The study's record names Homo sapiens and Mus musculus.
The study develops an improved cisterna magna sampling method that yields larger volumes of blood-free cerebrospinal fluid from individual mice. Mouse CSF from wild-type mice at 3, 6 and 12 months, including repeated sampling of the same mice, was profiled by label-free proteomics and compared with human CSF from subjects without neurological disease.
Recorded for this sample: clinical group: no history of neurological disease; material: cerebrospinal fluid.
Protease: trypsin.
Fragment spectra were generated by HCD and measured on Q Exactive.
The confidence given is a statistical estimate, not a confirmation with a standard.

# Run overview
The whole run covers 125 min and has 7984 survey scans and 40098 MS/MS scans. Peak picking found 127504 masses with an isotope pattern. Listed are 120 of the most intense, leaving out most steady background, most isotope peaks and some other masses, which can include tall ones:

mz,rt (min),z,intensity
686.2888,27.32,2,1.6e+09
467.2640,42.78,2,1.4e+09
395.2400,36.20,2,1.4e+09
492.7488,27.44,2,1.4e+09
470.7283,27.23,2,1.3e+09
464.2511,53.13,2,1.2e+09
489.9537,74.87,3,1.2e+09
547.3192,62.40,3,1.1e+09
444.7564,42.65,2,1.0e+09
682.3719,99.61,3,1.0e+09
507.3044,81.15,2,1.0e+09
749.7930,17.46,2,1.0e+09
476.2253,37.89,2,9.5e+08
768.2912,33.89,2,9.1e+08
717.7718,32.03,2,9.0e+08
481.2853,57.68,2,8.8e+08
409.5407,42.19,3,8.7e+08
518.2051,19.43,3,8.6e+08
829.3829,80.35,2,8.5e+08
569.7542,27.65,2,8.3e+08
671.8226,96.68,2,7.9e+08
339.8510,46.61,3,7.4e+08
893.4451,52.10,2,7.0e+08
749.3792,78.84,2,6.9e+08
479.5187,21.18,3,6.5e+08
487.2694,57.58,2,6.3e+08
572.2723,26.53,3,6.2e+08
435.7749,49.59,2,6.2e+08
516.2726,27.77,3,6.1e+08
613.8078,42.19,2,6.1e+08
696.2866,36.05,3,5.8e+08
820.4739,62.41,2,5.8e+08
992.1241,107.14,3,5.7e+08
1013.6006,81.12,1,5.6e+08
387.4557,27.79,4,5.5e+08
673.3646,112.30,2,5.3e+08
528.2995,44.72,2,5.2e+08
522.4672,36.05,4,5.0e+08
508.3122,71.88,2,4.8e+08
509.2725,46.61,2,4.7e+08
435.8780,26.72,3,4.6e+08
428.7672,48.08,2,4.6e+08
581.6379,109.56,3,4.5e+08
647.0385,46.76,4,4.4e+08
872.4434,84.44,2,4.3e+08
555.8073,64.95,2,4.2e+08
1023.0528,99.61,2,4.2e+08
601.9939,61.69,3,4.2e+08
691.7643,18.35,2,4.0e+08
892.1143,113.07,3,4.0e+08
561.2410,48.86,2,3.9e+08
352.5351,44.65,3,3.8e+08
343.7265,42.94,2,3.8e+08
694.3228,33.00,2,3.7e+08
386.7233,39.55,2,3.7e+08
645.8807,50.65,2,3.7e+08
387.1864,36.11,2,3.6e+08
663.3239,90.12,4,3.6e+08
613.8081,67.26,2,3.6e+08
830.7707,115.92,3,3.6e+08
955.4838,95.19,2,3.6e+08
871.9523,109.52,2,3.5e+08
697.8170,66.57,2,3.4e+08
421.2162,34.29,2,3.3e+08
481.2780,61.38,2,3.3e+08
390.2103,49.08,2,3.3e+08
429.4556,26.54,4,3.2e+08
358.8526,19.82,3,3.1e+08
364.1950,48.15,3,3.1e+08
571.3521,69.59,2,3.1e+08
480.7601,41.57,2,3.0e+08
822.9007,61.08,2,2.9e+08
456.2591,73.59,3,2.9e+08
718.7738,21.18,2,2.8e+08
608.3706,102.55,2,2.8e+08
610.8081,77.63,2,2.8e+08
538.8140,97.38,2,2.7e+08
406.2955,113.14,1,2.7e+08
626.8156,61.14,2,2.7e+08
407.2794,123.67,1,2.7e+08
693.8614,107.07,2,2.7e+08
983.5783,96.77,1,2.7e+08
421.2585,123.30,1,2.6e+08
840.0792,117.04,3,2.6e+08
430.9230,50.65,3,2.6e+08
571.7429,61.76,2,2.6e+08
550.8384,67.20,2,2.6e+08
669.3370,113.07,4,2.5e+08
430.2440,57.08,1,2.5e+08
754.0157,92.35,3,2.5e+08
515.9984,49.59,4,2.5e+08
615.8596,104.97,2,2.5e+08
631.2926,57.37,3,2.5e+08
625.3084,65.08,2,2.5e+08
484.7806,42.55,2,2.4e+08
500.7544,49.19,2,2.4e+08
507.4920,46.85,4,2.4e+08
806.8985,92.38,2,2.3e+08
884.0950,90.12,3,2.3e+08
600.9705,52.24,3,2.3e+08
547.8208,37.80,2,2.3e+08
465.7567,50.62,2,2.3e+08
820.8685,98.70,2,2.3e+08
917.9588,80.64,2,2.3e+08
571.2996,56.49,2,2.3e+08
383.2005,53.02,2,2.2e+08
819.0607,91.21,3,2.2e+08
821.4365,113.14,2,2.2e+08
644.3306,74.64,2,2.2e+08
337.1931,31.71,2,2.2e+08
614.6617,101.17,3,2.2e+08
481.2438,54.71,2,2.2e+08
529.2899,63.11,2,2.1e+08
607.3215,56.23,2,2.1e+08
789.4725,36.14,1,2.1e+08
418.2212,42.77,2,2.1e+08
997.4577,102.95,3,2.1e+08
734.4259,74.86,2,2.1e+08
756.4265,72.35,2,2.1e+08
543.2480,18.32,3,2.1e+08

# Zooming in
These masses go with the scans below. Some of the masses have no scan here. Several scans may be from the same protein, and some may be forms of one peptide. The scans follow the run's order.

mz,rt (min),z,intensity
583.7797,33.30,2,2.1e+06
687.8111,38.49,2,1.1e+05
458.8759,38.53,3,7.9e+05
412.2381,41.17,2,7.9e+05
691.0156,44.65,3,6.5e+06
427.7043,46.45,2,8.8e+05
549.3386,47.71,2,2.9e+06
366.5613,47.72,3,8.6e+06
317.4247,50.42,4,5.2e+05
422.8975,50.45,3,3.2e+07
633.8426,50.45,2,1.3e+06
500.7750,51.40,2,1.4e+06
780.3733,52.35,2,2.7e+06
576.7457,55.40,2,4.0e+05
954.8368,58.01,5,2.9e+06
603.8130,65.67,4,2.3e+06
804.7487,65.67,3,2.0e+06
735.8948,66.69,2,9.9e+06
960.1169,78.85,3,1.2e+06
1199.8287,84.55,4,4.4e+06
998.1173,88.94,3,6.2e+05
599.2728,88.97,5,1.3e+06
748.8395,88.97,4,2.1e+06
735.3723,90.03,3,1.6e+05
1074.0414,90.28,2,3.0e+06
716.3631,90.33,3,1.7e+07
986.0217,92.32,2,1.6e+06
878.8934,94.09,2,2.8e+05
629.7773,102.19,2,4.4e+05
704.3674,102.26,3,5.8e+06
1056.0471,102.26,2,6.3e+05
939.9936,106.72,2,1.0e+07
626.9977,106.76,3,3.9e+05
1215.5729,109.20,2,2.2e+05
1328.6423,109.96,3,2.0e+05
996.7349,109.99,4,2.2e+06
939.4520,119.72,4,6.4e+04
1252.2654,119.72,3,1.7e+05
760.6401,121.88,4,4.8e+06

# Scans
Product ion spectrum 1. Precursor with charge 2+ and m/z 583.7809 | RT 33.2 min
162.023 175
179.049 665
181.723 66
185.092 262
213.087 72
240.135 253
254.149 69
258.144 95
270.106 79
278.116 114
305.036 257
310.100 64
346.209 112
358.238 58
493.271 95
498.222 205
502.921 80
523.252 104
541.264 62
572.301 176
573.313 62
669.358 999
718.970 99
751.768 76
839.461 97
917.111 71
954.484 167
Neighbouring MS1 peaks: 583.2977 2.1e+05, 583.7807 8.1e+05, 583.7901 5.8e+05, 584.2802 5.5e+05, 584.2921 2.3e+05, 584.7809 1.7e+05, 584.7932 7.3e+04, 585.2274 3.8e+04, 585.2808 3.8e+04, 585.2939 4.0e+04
Match: DPGVEM(ox)TVFR
Posterior probability: 90%
Runners-up: none in contention
Source protein: Pecanex-like protein 3 (PCNX3, Q9H6A9)
Ion assignments:
mz,ion
185.092,a2
213.087,b2
270.106,b3
498.222,b5
954.484,y8

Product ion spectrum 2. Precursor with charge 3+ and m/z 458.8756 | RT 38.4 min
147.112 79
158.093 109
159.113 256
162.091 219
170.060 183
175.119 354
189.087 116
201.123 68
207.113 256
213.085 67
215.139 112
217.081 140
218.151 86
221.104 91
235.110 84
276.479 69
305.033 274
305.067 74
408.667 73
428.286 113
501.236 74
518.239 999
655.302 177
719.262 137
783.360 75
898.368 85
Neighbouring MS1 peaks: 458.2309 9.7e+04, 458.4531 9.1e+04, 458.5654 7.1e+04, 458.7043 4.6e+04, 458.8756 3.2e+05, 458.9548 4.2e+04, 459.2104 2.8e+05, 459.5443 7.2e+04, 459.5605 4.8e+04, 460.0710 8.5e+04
Match: FSELDQHPMDR
Posterior probability: 99%
Runners-up: none in contention
Source protein: SPARC-like protein 1 (SPARCL1, Q14515)
Ion assignments:
mz,ion
158.093,y1-NH3
175.119,y1
189.087,int SE-CO
207.113,a2
217.081,int SE
235.110,b2
518.239,y4
655.302,y5
783.360,y6
898.368,y7

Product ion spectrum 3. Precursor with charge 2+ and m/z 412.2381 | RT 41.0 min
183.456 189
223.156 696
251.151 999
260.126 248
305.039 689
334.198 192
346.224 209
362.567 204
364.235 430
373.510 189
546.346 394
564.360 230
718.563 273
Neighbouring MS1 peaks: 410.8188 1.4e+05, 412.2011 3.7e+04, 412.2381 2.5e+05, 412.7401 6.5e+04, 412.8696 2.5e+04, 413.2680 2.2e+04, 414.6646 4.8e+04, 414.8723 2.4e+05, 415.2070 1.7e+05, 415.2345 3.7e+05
Match: HLIVTPSG
Posterior probability: 45%
Runners-up: none of these (prob. 55%)
Source protein: Complement C3 (C3, P01024), if the peptide is right
Ion assignments:
mz,ion
223.156,a2
251.151,b2
260.126,y3
346.224,b3-H2O
364.235,b3
546.346,b5-H2O
564.360,b5

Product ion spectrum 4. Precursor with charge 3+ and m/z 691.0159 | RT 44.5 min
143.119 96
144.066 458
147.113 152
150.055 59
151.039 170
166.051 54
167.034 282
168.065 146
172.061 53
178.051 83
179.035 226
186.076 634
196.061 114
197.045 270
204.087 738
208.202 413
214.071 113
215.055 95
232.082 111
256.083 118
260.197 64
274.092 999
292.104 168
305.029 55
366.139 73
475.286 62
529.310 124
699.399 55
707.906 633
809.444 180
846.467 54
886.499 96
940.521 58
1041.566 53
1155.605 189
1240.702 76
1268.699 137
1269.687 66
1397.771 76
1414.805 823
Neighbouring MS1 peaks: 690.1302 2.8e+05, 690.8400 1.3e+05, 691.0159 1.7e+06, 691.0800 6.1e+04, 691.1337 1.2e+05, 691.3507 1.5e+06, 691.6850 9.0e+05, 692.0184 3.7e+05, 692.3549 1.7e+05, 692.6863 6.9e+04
Match: unidentified

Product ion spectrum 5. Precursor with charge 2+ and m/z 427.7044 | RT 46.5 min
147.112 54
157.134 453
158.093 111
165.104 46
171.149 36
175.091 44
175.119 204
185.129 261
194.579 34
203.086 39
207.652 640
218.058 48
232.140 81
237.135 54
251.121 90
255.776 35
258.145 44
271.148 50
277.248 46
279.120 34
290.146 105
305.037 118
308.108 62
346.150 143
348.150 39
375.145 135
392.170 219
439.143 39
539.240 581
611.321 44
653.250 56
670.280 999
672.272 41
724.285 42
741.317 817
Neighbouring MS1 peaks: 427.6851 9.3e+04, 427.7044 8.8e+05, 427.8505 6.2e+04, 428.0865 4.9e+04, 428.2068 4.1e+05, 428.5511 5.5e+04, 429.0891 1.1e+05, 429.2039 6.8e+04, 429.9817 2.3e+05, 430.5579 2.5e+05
Match: IAMFC(cam)GR
Posterior probability: 99%
Runners-up: none in contention
Source protein: Amyloid-beta precursor protein (APP, P05067)
Ion assignments:
mz,ion
157.134,a2
158.093,y1-NH3
175.091,int AM-CO
175.119,y1
185.129,b2
203.086,int AM
218.058,int C(cam)G
232.140,y2
308.108,int FC(cam)
375.145,y3-NH3
392.170,y3
439.143,int MFC(cam)
539.240,y4
653.250,y5-NH3
670.280,y5
724.285,y6-NH3
741.317,y6

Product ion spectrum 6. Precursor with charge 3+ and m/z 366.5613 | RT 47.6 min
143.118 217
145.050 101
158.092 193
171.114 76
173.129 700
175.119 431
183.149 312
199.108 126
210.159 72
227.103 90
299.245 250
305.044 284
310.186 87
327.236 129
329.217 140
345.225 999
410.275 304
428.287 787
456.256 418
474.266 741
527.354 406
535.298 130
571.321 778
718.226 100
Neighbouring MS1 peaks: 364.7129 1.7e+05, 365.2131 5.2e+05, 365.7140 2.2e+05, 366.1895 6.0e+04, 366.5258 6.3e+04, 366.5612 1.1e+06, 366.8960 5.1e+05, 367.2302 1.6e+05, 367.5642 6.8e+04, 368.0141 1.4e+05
Match: SLKVVPEGIR
Posterior probability: 99%
Runners-up: none in contention
Source protein: Complement C3 (C3, P01024)
Ion assignments:
mz,ion
143.118,int GI-CO
158.092,y1-NH3
171.114,int GI
173.129,a2
175.119,y1
199.108,int PE-CO
227.103,int PE
329.217,b3
345.225,y3
410.275,b4-H2O
428.287,b4
456.256,y4-H2O
474.266,y4
527.354,b5
571.321,y5

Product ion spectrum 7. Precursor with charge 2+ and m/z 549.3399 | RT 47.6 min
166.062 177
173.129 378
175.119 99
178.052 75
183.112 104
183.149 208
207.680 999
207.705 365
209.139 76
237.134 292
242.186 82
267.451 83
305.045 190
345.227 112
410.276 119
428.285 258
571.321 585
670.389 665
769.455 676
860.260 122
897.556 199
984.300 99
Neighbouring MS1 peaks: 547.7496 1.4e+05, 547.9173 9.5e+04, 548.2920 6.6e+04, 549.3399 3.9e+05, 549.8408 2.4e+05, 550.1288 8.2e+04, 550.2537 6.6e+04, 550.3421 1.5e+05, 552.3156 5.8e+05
The same neutral mass as scan 6, at another charge and at about the same time. The peaks in common include scan 6's b4, y1, y3 and y5.
Match: SLKVVPEGIR
Posterior probability: 99%
Runners-up: none in contention
Source protein: Complement C3 (C3, P01024)
Ion assignments:
mz,ion
173.129,a2
175.119,y1
183.112,b2-H2O
242.186,int LK
345.227,y3
410.276,b4-H2O
428.285,b4
571.321,y5
670.389,y6
769.455,y7
897.556,y8

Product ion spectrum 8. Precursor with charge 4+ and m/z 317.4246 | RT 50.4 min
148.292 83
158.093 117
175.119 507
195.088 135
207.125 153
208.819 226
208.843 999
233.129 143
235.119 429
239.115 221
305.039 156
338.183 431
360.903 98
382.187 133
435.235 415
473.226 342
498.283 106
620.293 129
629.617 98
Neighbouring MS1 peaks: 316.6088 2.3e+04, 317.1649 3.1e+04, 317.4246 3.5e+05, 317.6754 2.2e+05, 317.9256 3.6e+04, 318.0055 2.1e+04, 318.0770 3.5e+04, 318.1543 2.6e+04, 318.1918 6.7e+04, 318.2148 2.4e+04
Match: THPHFVIPYR
Posterior probability: 99%
Runners-up: none in contention
Source protein: Amyloid-beta precursor protein (APP, P05067)
Ion assignments:
mz,ion
158.093,y1-NH3
175.119,y1
207.125,int HP-CO
235.119,int HP
239.115,b2
338.183,y2
382.187,int PHF
435.235,y3
473.226,b4
620.293,b5

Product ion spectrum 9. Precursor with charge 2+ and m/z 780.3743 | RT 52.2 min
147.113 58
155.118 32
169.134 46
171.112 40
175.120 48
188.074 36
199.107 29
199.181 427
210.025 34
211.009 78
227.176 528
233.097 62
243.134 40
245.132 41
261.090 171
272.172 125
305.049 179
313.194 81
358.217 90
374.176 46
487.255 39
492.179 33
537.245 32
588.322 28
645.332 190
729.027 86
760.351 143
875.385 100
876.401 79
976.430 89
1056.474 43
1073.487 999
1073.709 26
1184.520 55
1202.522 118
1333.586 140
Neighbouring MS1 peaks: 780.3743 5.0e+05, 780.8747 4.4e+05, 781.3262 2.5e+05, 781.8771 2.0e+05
Match: LLMEPTDDGNTTPR
Posterior probability: 99%
Runners-up: none in contention
Source protein: SPARC-like protein 1 (SPARCL1, Q14515)
Ion assignments:
mz,ion
171.112,int PT-CO
175.120,y1
199.107,int PT
199.181,a2
227.176,b2
233.097,int ME-CO
245.132,int LM
261.090,int ME
272.172,y2
358.217,b3
374.176,int LME
487.255,b4
537.245,y10^2
645.332,y6
760.351,y7
875.385,y8
976.430,y9
1056.474,y10-NH3
1073.487,y10
1184.520,y11-H2O
1202.522,y11
1333.586,y12

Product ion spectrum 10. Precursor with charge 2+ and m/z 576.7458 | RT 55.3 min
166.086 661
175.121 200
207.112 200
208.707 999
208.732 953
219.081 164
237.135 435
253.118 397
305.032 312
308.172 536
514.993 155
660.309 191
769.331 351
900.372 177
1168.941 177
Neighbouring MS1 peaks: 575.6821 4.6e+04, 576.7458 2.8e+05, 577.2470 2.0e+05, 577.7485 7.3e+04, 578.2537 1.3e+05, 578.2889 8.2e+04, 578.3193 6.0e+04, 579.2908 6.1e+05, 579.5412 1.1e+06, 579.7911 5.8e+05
Match: VHAVDSC(cam)MSF
Posterior probability: 99%
Runners-up: none in contention
Source protein: SPARC-like protein 1 (SPARCL1, Q14515)
Ion assignments:
mz,ion
166.086,y1
219.081,int MS
237.135,b2
253.118,y2
308.172,b3
769.331,b7
900.372,b8

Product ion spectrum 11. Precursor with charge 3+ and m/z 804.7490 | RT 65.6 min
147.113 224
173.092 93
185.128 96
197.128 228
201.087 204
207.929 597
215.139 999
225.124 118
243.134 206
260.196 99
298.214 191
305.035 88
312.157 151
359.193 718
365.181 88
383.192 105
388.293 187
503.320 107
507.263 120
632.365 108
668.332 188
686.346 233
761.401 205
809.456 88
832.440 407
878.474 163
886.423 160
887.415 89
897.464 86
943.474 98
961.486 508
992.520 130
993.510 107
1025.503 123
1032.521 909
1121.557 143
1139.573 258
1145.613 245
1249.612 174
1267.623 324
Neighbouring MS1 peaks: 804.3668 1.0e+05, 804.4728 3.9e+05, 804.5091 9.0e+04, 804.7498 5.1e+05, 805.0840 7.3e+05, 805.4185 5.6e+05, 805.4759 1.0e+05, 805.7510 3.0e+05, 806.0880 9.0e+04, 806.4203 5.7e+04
Match: ELSAERPLNEQIAEAEEDKIK
Posterior probability: 99%
Runners-up: none in contention
Source protein: Secretogranin-3 (SCG3, Q8WXD2)
Ion assignments:
mz,ion
147.113,y1
173.092,int AE-CO
185.128,int IA
201.087,int AE
215.139,a2
225.124,b2-H2O
243.134,b2
260.196,y2
312.157,b3-H2O
383.192,b4-H2O
388.293,y3
503.320,y4
632.365,y5
668.332,b6-H2O
686.346,b6
761.401,y6
832.440,y7
878.474,b8-H2O
943.474,y8-H2O
961.486,y8
992.520,b9-H2O
993.510,b9-NH3
1032.521,y9
1121.557,b10-H2O
1139.573,b10
1145.613,y10
1249.612,b11-H2O
1267.623,b11

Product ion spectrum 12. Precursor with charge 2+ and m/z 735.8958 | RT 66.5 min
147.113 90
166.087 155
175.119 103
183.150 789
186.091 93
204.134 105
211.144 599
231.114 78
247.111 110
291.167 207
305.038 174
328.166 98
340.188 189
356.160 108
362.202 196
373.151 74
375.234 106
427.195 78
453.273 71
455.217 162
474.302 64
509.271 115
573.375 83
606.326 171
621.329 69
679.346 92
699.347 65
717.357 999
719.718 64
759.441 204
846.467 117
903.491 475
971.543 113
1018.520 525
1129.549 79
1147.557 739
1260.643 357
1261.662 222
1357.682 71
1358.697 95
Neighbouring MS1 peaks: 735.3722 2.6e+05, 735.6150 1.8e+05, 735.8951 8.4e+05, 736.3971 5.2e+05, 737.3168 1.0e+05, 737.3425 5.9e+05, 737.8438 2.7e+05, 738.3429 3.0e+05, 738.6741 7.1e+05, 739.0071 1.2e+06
Match: IPIEDGSGEVVLSR
Posterior probability: 99%
Runners-up: none in contention
Source protein: Complement C3 (C3, P01024)
Ion assignments:
mz,ion
175.119,y1
183.150,a2
211.144,b2
340.188,int PIE
375.234,y3
453.273,b4
474.302,y4
573.375,y5
679.346,y13^2
759.441,y7
846.467,y8
903.491,y9
1018.520,y10
1129.549,y11-H2O
1147.557,y11
1260.643,y12
1357.682,y13

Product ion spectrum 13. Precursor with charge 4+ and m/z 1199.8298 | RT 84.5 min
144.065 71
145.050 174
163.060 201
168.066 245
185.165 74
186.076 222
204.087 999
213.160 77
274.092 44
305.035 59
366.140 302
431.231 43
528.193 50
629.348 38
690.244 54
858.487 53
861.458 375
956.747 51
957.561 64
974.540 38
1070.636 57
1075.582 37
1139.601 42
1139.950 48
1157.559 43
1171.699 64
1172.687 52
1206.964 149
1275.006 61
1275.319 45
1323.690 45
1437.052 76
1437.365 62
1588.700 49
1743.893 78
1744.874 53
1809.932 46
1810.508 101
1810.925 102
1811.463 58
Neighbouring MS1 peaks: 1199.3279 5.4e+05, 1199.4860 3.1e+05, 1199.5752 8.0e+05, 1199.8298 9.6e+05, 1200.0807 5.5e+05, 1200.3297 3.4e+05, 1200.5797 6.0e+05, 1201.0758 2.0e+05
Match: none found

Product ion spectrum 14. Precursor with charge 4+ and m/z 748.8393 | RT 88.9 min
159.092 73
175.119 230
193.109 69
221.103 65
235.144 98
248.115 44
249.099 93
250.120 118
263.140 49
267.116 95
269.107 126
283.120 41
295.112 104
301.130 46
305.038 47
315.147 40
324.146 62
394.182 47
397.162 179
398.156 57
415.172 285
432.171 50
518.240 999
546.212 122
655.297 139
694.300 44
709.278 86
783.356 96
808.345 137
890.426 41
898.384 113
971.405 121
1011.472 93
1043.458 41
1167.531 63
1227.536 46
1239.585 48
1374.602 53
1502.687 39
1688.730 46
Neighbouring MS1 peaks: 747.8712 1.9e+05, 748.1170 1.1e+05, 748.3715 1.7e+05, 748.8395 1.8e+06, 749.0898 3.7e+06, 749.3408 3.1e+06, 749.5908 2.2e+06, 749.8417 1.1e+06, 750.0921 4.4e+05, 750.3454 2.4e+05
Against scan 2, the neutral mass is about 1617.72 Da heavier. Recurring here: scan 2's y1, y4, y5, y6 and y7.
Match: NYHMYVYPVHWQFSELDQHPMDR
Posterior probability: 99%
Runners-up: none in contention
Source protein: SPARC-like protein 1 (SPARCL1, Q14515)
Ion assignments:
mz,ion
159.092,immonium W
175.119,y1
235.144,int YV-CO
250.120,a2
263.140,int YV
267.116,int MY-CO
269.107,int HM
295.112,int MY
301.130,int YH
315.147,int WQ
324.146,int HW
394.182,int MYV
397.162,b3-H2O
415.172,b3
432.171,int YHM
518.240,y4
546.212,b4
655.297,y5
709.278,b5
783.356,y6
808.345,b6
898.384,y7
971.405,b7
1011.472,y8
1167.531,b9
1227.536,y10
1374.602,y11

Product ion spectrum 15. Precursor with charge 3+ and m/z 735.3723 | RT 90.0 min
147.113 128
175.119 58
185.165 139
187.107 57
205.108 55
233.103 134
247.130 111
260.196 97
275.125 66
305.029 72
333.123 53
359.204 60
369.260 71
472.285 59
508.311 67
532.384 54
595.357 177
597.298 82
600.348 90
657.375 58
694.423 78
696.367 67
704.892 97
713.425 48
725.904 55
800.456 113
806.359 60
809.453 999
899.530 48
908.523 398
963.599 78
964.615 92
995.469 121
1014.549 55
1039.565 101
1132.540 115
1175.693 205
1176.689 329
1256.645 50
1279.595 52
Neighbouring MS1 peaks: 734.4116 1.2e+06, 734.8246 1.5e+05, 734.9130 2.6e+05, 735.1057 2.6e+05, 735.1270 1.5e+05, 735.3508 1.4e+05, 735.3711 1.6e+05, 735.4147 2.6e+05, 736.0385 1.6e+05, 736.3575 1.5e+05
Match: DAPDH(cam)QELNLDVSLQLPSR
Posterior probability: 15%
Runners-up: DAPDHQE(cam)LNLDVSLQLPSR (prob. 10%); DAPD(cam)HQELNLDVSLQLPSR (prob. 5%); none of these (prob. 70%)
Source protein: Complement C3 (C3, P01024), if the peptide is right
Ion assignments for the leading candidate:
mz,ion
175.119,y1
359.204,y3
472.285,y4
600.348,y5
713.425,y6
800.456,y7
899.530,y8
1014.549,y9

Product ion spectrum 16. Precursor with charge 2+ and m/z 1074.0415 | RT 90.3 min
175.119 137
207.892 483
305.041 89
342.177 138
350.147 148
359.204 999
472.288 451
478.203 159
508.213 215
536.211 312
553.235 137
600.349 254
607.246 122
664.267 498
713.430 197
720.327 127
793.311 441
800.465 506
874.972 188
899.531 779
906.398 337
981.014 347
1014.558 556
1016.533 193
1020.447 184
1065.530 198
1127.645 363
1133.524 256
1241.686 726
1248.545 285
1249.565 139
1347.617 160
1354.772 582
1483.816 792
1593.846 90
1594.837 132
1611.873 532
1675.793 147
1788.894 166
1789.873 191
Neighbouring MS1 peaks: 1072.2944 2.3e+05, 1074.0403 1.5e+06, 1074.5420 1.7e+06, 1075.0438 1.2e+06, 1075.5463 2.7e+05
Match: DAPDHQELNLDVSLQLPSR
Posterior probability: 99%
Runners-up: none in contention
Source protein: Complement C3 (C3, P01024)
Ion assignments:
mz,ion
175.119,y1
342.177,y3-NH3
350.147,int PDH
359.204,y3
472.288,y4
478.203,int PDHQ
508.213,a5
536.211,b5
600.349,y5
607.246,int PDHQE
664.267,b6
713.430,y6
793.311,b7
800.465,y7
874.972,y15^2
899.531,y8
906.398,b8
981.014,y17^2
1014.558,y9
1016.533,y18^2
1020.447,b9
1065.530,prec-NH3^2
1127.645,y10
1133.524,b10
1241.686,y11
1248.545,b11
1347.617,b12
1354.772,y12
1483.816,y13
1594.837,y14-NH3
1611.873,y14
1675.793,b15
1788.894,b16

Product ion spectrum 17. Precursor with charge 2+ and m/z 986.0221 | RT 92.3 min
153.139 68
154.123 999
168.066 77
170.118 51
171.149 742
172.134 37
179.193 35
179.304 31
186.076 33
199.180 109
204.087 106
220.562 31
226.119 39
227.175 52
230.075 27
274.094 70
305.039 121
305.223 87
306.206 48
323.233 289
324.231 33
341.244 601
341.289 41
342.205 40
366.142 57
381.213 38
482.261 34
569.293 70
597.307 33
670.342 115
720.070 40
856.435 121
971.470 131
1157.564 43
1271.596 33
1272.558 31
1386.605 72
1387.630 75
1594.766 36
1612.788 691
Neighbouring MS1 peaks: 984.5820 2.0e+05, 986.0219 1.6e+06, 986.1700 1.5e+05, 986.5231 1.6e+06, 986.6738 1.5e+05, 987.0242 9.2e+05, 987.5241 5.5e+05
Match: unidentified

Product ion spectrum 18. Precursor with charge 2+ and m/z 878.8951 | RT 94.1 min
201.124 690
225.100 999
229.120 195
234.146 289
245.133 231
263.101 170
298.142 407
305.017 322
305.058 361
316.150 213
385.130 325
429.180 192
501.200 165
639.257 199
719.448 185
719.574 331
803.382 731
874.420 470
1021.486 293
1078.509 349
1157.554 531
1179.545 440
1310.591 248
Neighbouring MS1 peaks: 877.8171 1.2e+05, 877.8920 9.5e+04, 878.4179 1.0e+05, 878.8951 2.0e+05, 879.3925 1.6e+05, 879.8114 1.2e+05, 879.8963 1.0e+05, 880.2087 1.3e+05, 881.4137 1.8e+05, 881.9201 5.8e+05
Match: DISMMTGFAPDTDDLK
Posterior probability: 99%
Runners-up: none in contention
Source protein: Complement C3 (C3, P01024)
Ion assignments:
mz,ion
201.124,a2
229.120,b2
298.142,b3-H2O
316.150,b3
429.180,b4-H2O
803.382,y7
874.420,y8
1021.486,y9
1078.509,y10
1179.545,y11
1310.591,y12

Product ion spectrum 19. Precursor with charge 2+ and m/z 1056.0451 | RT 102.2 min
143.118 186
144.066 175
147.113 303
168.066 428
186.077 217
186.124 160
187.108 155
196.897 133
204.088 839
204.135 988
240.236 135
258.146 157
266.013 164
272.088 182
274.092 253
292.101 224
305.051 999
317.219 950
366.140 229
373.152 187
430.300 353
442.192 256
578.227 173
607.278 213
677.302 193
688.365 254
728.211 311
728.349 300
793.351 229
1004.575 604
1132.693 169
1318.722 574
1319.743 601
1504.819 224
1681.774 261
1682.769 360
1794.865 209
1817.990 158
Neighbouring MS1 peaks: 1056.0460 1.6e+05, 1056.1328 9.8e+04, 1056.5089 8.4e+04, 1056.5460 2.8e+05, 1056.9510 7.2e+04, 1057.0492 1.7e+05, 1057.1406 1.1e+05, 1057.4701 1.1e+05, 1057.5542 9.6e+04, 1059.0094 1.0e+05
Match: GLSSDFWGEKPNLSYIIGK
Posterior probability: 99%
Runners-up: none in contention
Source protein: Complement C3 (C3, P01024)
Ion assignments:
mz,ion
143.118,a2
147.113,y1
186.124,y2-H2O
187.108,y2-NH3
204.135,y2
258.146,b3
317.219,y3
373.152,int WGE
430.300,y4
442.192,b5-H2O
607.278,b6
688.365,int PNLSYI
793.351,b7
1004.575,y9
1132.693,y10
1318.722,y12
1504.819,y13
1681.774,b15
1682.769,b15 M+1
1794.865,b16

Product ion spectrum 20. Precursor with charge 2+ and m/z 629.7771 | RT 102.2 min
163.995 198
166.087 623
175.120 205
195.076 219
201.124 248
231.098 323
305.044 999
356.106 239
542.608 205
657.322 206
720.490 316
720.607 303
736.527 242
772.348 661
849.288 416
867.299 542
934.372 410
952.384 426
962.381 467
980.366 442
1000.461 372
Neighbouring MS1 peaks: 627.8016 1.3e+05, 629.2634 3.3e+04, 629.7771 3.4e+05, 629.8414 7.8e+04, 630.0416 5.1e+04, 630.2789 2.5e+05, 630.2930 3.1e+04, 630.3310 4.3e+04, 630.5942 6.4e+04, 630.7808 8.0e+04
Match: EEDIDENLLF, carrying a sodium ion in place of a proton (+21.982 Da) at an undetermined site
Posterior probability: 90%
Runners-up: none in contention
Source protein: SPARC-like protein 1 (SPARCL1, Q14515)
Ion assignments:
mz,ion
166.087,y1
231.098,a2
356.106,b3-H2O
657.322,y5
772.348,y6
849.288,b7-H2O
867.299,b7
962.381,b8-H2O
1000.461,y8

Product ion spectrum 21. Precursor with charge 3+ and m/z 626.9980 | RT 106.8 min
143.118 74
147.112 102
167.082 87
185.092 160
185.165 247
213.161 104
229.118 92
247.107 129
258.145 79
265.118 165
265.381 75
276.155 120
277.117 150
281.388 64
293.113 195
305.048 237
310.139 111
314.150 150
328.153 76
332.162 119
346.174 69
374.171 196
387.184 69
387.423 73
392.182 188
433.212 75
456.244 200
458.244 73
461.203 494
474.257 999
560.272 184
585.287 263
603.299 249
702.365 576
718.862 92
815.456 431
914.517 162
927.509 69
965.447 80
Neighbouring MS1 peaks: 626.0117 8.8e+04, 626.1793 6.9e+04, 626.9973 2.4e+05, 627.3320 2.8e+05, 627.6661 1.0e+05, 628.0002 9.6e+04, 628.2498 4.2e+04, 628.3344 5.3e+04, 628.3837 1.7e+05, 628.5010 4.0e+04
Match: EYVLPSFEVIVEPTEK
Posterior probability: 99%
Runners-up: none in contention
Source protein: Complement C3 (C3, P01024)
Ion assignments:
mz,ion
147.112,y1
167.082,int PS-H2O
185.092,int PS
185.165,int VL-CO
213.161,int VL
229.118,y4-NH3^2
258.145,y2-H2O
265.118,a2
276.155,y2
277.117,int FE
293.113,b2
310.139,int EPT-H2O
314.150,int PSF-H2O
328.153,int EPT
332.162,int PSF
374.171,b3-H2O
392.182,b3
456.244,y4-H2O
461.203,int PSFE
474.257,y4
560.272,int PSFEV
585.287,y5-H2O
603.299,y5
702.365,y6
815.456,y7
914.517,y8
965.447,b8

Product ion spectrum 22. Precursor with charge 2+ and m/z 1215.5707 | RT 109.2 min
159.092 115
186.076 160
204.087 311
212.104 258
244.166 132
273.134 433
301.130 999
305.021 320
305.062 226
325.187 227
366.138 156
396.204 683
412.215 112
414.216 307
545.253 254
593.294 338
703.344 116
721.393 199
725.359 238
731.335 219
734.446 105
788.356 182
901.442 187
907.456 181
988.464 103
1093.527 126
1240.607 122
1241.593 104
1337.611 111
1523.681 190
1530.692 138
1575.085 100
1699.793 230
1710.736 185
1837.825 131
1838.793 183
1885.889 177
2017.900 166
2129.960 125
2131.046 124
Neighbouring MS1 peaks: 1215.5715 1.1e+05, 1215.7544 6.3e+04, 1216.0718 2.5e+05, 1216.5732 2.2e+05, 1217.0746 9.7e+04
Match: HYLMWGLSSDFWGEKPNLSY
Posterior probability: 99%
Runners-up: none in contention
Source protein: Complement C3 (C3, P01024)
Ion assignments:
mz,ion
159.092,immonium W
212.104,int PN
273.134,a2
301.130,b2
325.187,int PNL
396.204,b3-H2O
414.216,b3
545.253,b4
593.294,y5
703.344,a5
721.393,y6
731.335,b5
788.356,b6
901.442,b7
907.456,y8
988.464,b8
1093.527,y9
1240.607,y10
1337.611,b11
1523.681,b12
1699.793,y15
1837.825,b15
1885.889,y16
2129.960,y18

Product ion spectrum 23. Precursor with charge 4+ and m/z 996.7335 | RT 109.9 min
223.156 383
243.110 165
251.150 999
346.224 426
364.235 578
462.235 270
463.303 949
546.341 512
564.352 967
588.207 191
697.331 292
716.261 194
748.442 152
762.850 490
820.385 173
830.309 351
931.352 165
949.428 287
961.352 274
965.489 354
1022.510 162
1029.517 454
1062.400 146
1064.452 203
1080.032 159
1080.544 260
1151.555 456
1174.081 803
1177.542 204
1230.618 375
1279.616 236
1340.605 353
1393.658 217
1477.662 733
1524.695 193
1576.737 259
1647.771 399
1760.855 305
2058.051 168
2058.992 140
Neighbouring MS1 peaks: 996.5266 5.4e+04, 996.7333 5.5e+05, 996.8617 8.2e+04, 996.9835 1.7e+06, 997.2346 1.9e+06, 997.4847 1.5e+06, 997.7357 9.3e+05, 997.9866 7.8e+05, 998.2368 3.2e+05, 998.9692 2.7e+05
Match: HLIVTPSGC(cam)GEQNMIGMTPTVIAVHYLDETEQWEK
Posterior probability: 99%
Runners-up: none in contention
Source protein: Complement C3 (C3, P01024)
Ion assignments:
mz,ion
223.156,a2
243.110,int QN
251.150,b2
346.224,b3-H2O
364.235,b3
462.235,y3
463.303,b4
546.341,b5-H2O
564.352,b5
588.207,int PSGC(cam)GE
697.331,b13^2
748.442,b7
762.850,b14^2
820.385,y6
949.428,y7
965.489,b9
1022.510,b10
1029.517,y17^2
1064.452,y8
1080.032,y18^2
1151.555,b11
1174.081,y20^2
1177.542,y9
1230.618,y21^2
1279.616,b12
1340.605,y10
1393.658,b13
1477.662,y11
1524.695,b14
1576.737,y12
1647.771,y13
1760.855,y14

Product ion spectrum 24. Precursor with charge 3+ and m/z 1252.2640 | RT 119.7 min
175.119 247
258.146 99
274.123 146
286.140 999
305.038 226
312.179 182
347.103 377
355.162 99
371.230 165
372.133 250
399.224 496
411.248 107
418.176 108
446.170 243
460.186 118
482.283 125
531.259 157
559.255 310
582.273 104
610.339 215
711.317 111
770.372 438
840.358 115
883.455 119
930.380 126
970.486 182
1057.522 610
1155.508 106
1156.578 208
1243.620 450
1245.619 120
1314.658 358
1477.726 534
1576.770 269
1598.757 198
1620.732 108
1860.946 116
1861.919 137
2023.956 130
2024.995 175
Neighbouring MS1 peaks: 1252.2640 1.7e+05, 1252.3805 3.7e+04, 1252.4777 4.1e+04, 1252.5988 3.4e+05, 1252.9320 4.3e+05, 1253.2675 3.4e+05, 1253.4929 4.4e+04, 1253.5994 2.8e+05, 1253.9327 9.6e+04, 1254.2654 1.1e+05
Match: ADVLC(cam)PGGC(cam)PLEEFSVYGNIVYASVSSIC(cam)GAAVHR
Posterior probability: 99%
Runners-up: none in contention
Source protein: Cochlin (COCH, O43405)
Ion assignments:
mz,ion
175.119,y1
258.146,a3
274.123,int LC(cam)
286.140,b3
312.179,y2
371.230,a4
372.133,int C(cam)PGG
399.224,b4
411.248,y3
418.176,int SIC(cam)G
482.283,y4
531.259,a5
559.255,b5
582.273,int PGGC(cam)PL
610.339,y6
770.372,y7
883.455,y8
930.380,b9
970.486,y9
1057.522,y10
1156.578,y11
1243.620,y12
1314.658,y13
1477.726,y14
1576.770,y15
1598.757,y30^2
1860.946,y18

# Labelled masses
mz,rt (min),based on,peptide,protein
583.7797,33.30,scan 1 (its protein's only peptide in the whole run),DPGVEM(ox)TVFR,PCNX3 (rests on one peptide)
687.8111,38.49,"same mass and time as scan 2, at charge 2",FSELDQHPMDR,SPARCL1
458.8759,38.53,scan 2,FSELDQHPMDR,SPARCL1
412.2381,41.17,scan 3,HLIVTPSG (only a guess),"C3, if the peptide is right"
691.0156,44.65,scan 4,no label,-
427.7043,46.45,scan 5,IAMFC(cam)GR,APP
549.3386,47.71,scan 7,SLKVVPEGIR,C3
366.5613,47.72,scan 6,SLKVVPEGIR,C3
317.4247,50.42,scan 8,THPHFVIPYR,APP
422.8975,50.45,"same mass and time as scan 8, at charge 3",THPHFVIPYR,APP
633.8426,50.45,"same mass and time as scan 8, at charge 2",THPHFVIPYR,APP
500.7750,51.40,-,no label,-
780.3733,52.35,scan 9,LLMEPTDDGNTTPR,SPARCL1
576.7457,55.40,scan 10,VHAVDSC(cam)MSF,SPARCL1
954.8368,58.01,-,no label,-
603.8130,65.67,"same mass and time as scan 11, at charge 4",ELSAERPLNEQIAEAEEDKIK,SCG3
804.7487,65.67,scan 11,ELSAERPLNEQIAEAEEDKIK,SCG3
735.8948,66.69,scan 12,IPIEDGSGEVVLSR,C3
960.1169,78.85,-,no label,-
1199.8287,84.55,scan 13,no label,-
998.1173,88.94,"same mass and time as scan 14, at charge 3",NYHMYVYPVHWQFSELDQHPMDR,SPARCL1
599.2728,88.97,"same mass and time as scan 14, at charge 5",NYHMYVYPVHWQFSELDQHPMDR,SPARCL1
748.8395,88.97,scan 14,NYHMYVYPVHWQFSELDQHPMDR,SPARCL1
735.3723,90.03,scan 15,DAPDH(cam)QELNLDVSLQLPSR (only a guess),"C3, if the peptide is right"
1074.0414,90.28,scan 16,DAPDHQELNLDVSLQLPSR,C3
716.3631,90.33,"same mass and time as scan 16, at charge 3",DAPDHQELNLDVSLQLPSR,C3
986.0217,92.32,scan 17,no label,-
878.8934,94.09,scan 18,DISMMTGFAPDTDDLK,C3
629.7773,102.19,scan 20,EEDIDENLLF with a sodium ion in place of a proton (+21.982 Da); the site is not settled,SPARCL1
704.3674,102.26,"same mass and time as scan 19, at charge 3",GLSSDFWGEKPNLSYIIGK,C3
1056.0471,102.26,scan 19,GLSSDFWGEKPNLSYIIGK,C3
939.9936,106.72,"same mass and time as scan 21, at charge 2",EYVLPSFEVIVEPTEK,C3
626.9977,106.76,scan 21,EYVLPSFEVIVEPTEK,C3
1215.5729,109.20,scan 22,HYLMWGLSSDFWGEKPNLSY,C3
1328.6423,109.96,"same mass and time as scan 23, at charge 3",HLIVTPSGC(cam)GEQNMIGMTPTVIAVHYLDETEQWEK,C3
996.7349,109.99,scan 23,HLIVTPSGC(cam)GEQNMIGMTPTVIAVHYLDETEQWEK,C3
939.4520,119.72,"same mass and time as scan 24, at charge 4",ADVLC(cam)PGGC(cam)PLEEFSVYGNIVYASVSSIC(cam)GAAVHR,COCH
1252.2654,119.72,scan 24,ADVLC(cam)PGGC(cam)PLEEFSVYGNIVYASVSSIC(cam)GAAVHR,COCH
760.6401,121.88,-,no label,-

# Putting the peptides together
- Scans 2, 9, 10, 14 and 20: 5 peptides of SPARC-like protein 1 (SPARCL1, Q14515). These scans cover residues 320-333, 427-436, 584-606 and 655-664 of its 664 residues.
- Scans 5 and 8: 2 peptides of Amyloid-beta precursor protein (APP, P05067). These scans cover residues 34-40 and 107-116 of its 770 residues.
- Scans 6, 7, 12, 16, 18, 19, 21, 22 and 23: 8 peptides of Complement C3 (C3, P01024). These scans cover residues 226-241, 291-304, 928-937, 1002-1036, 1285-1303, 1404-1419 and 1601-1624 of its 1663 residues. Scans 3 and 15 may belong here too.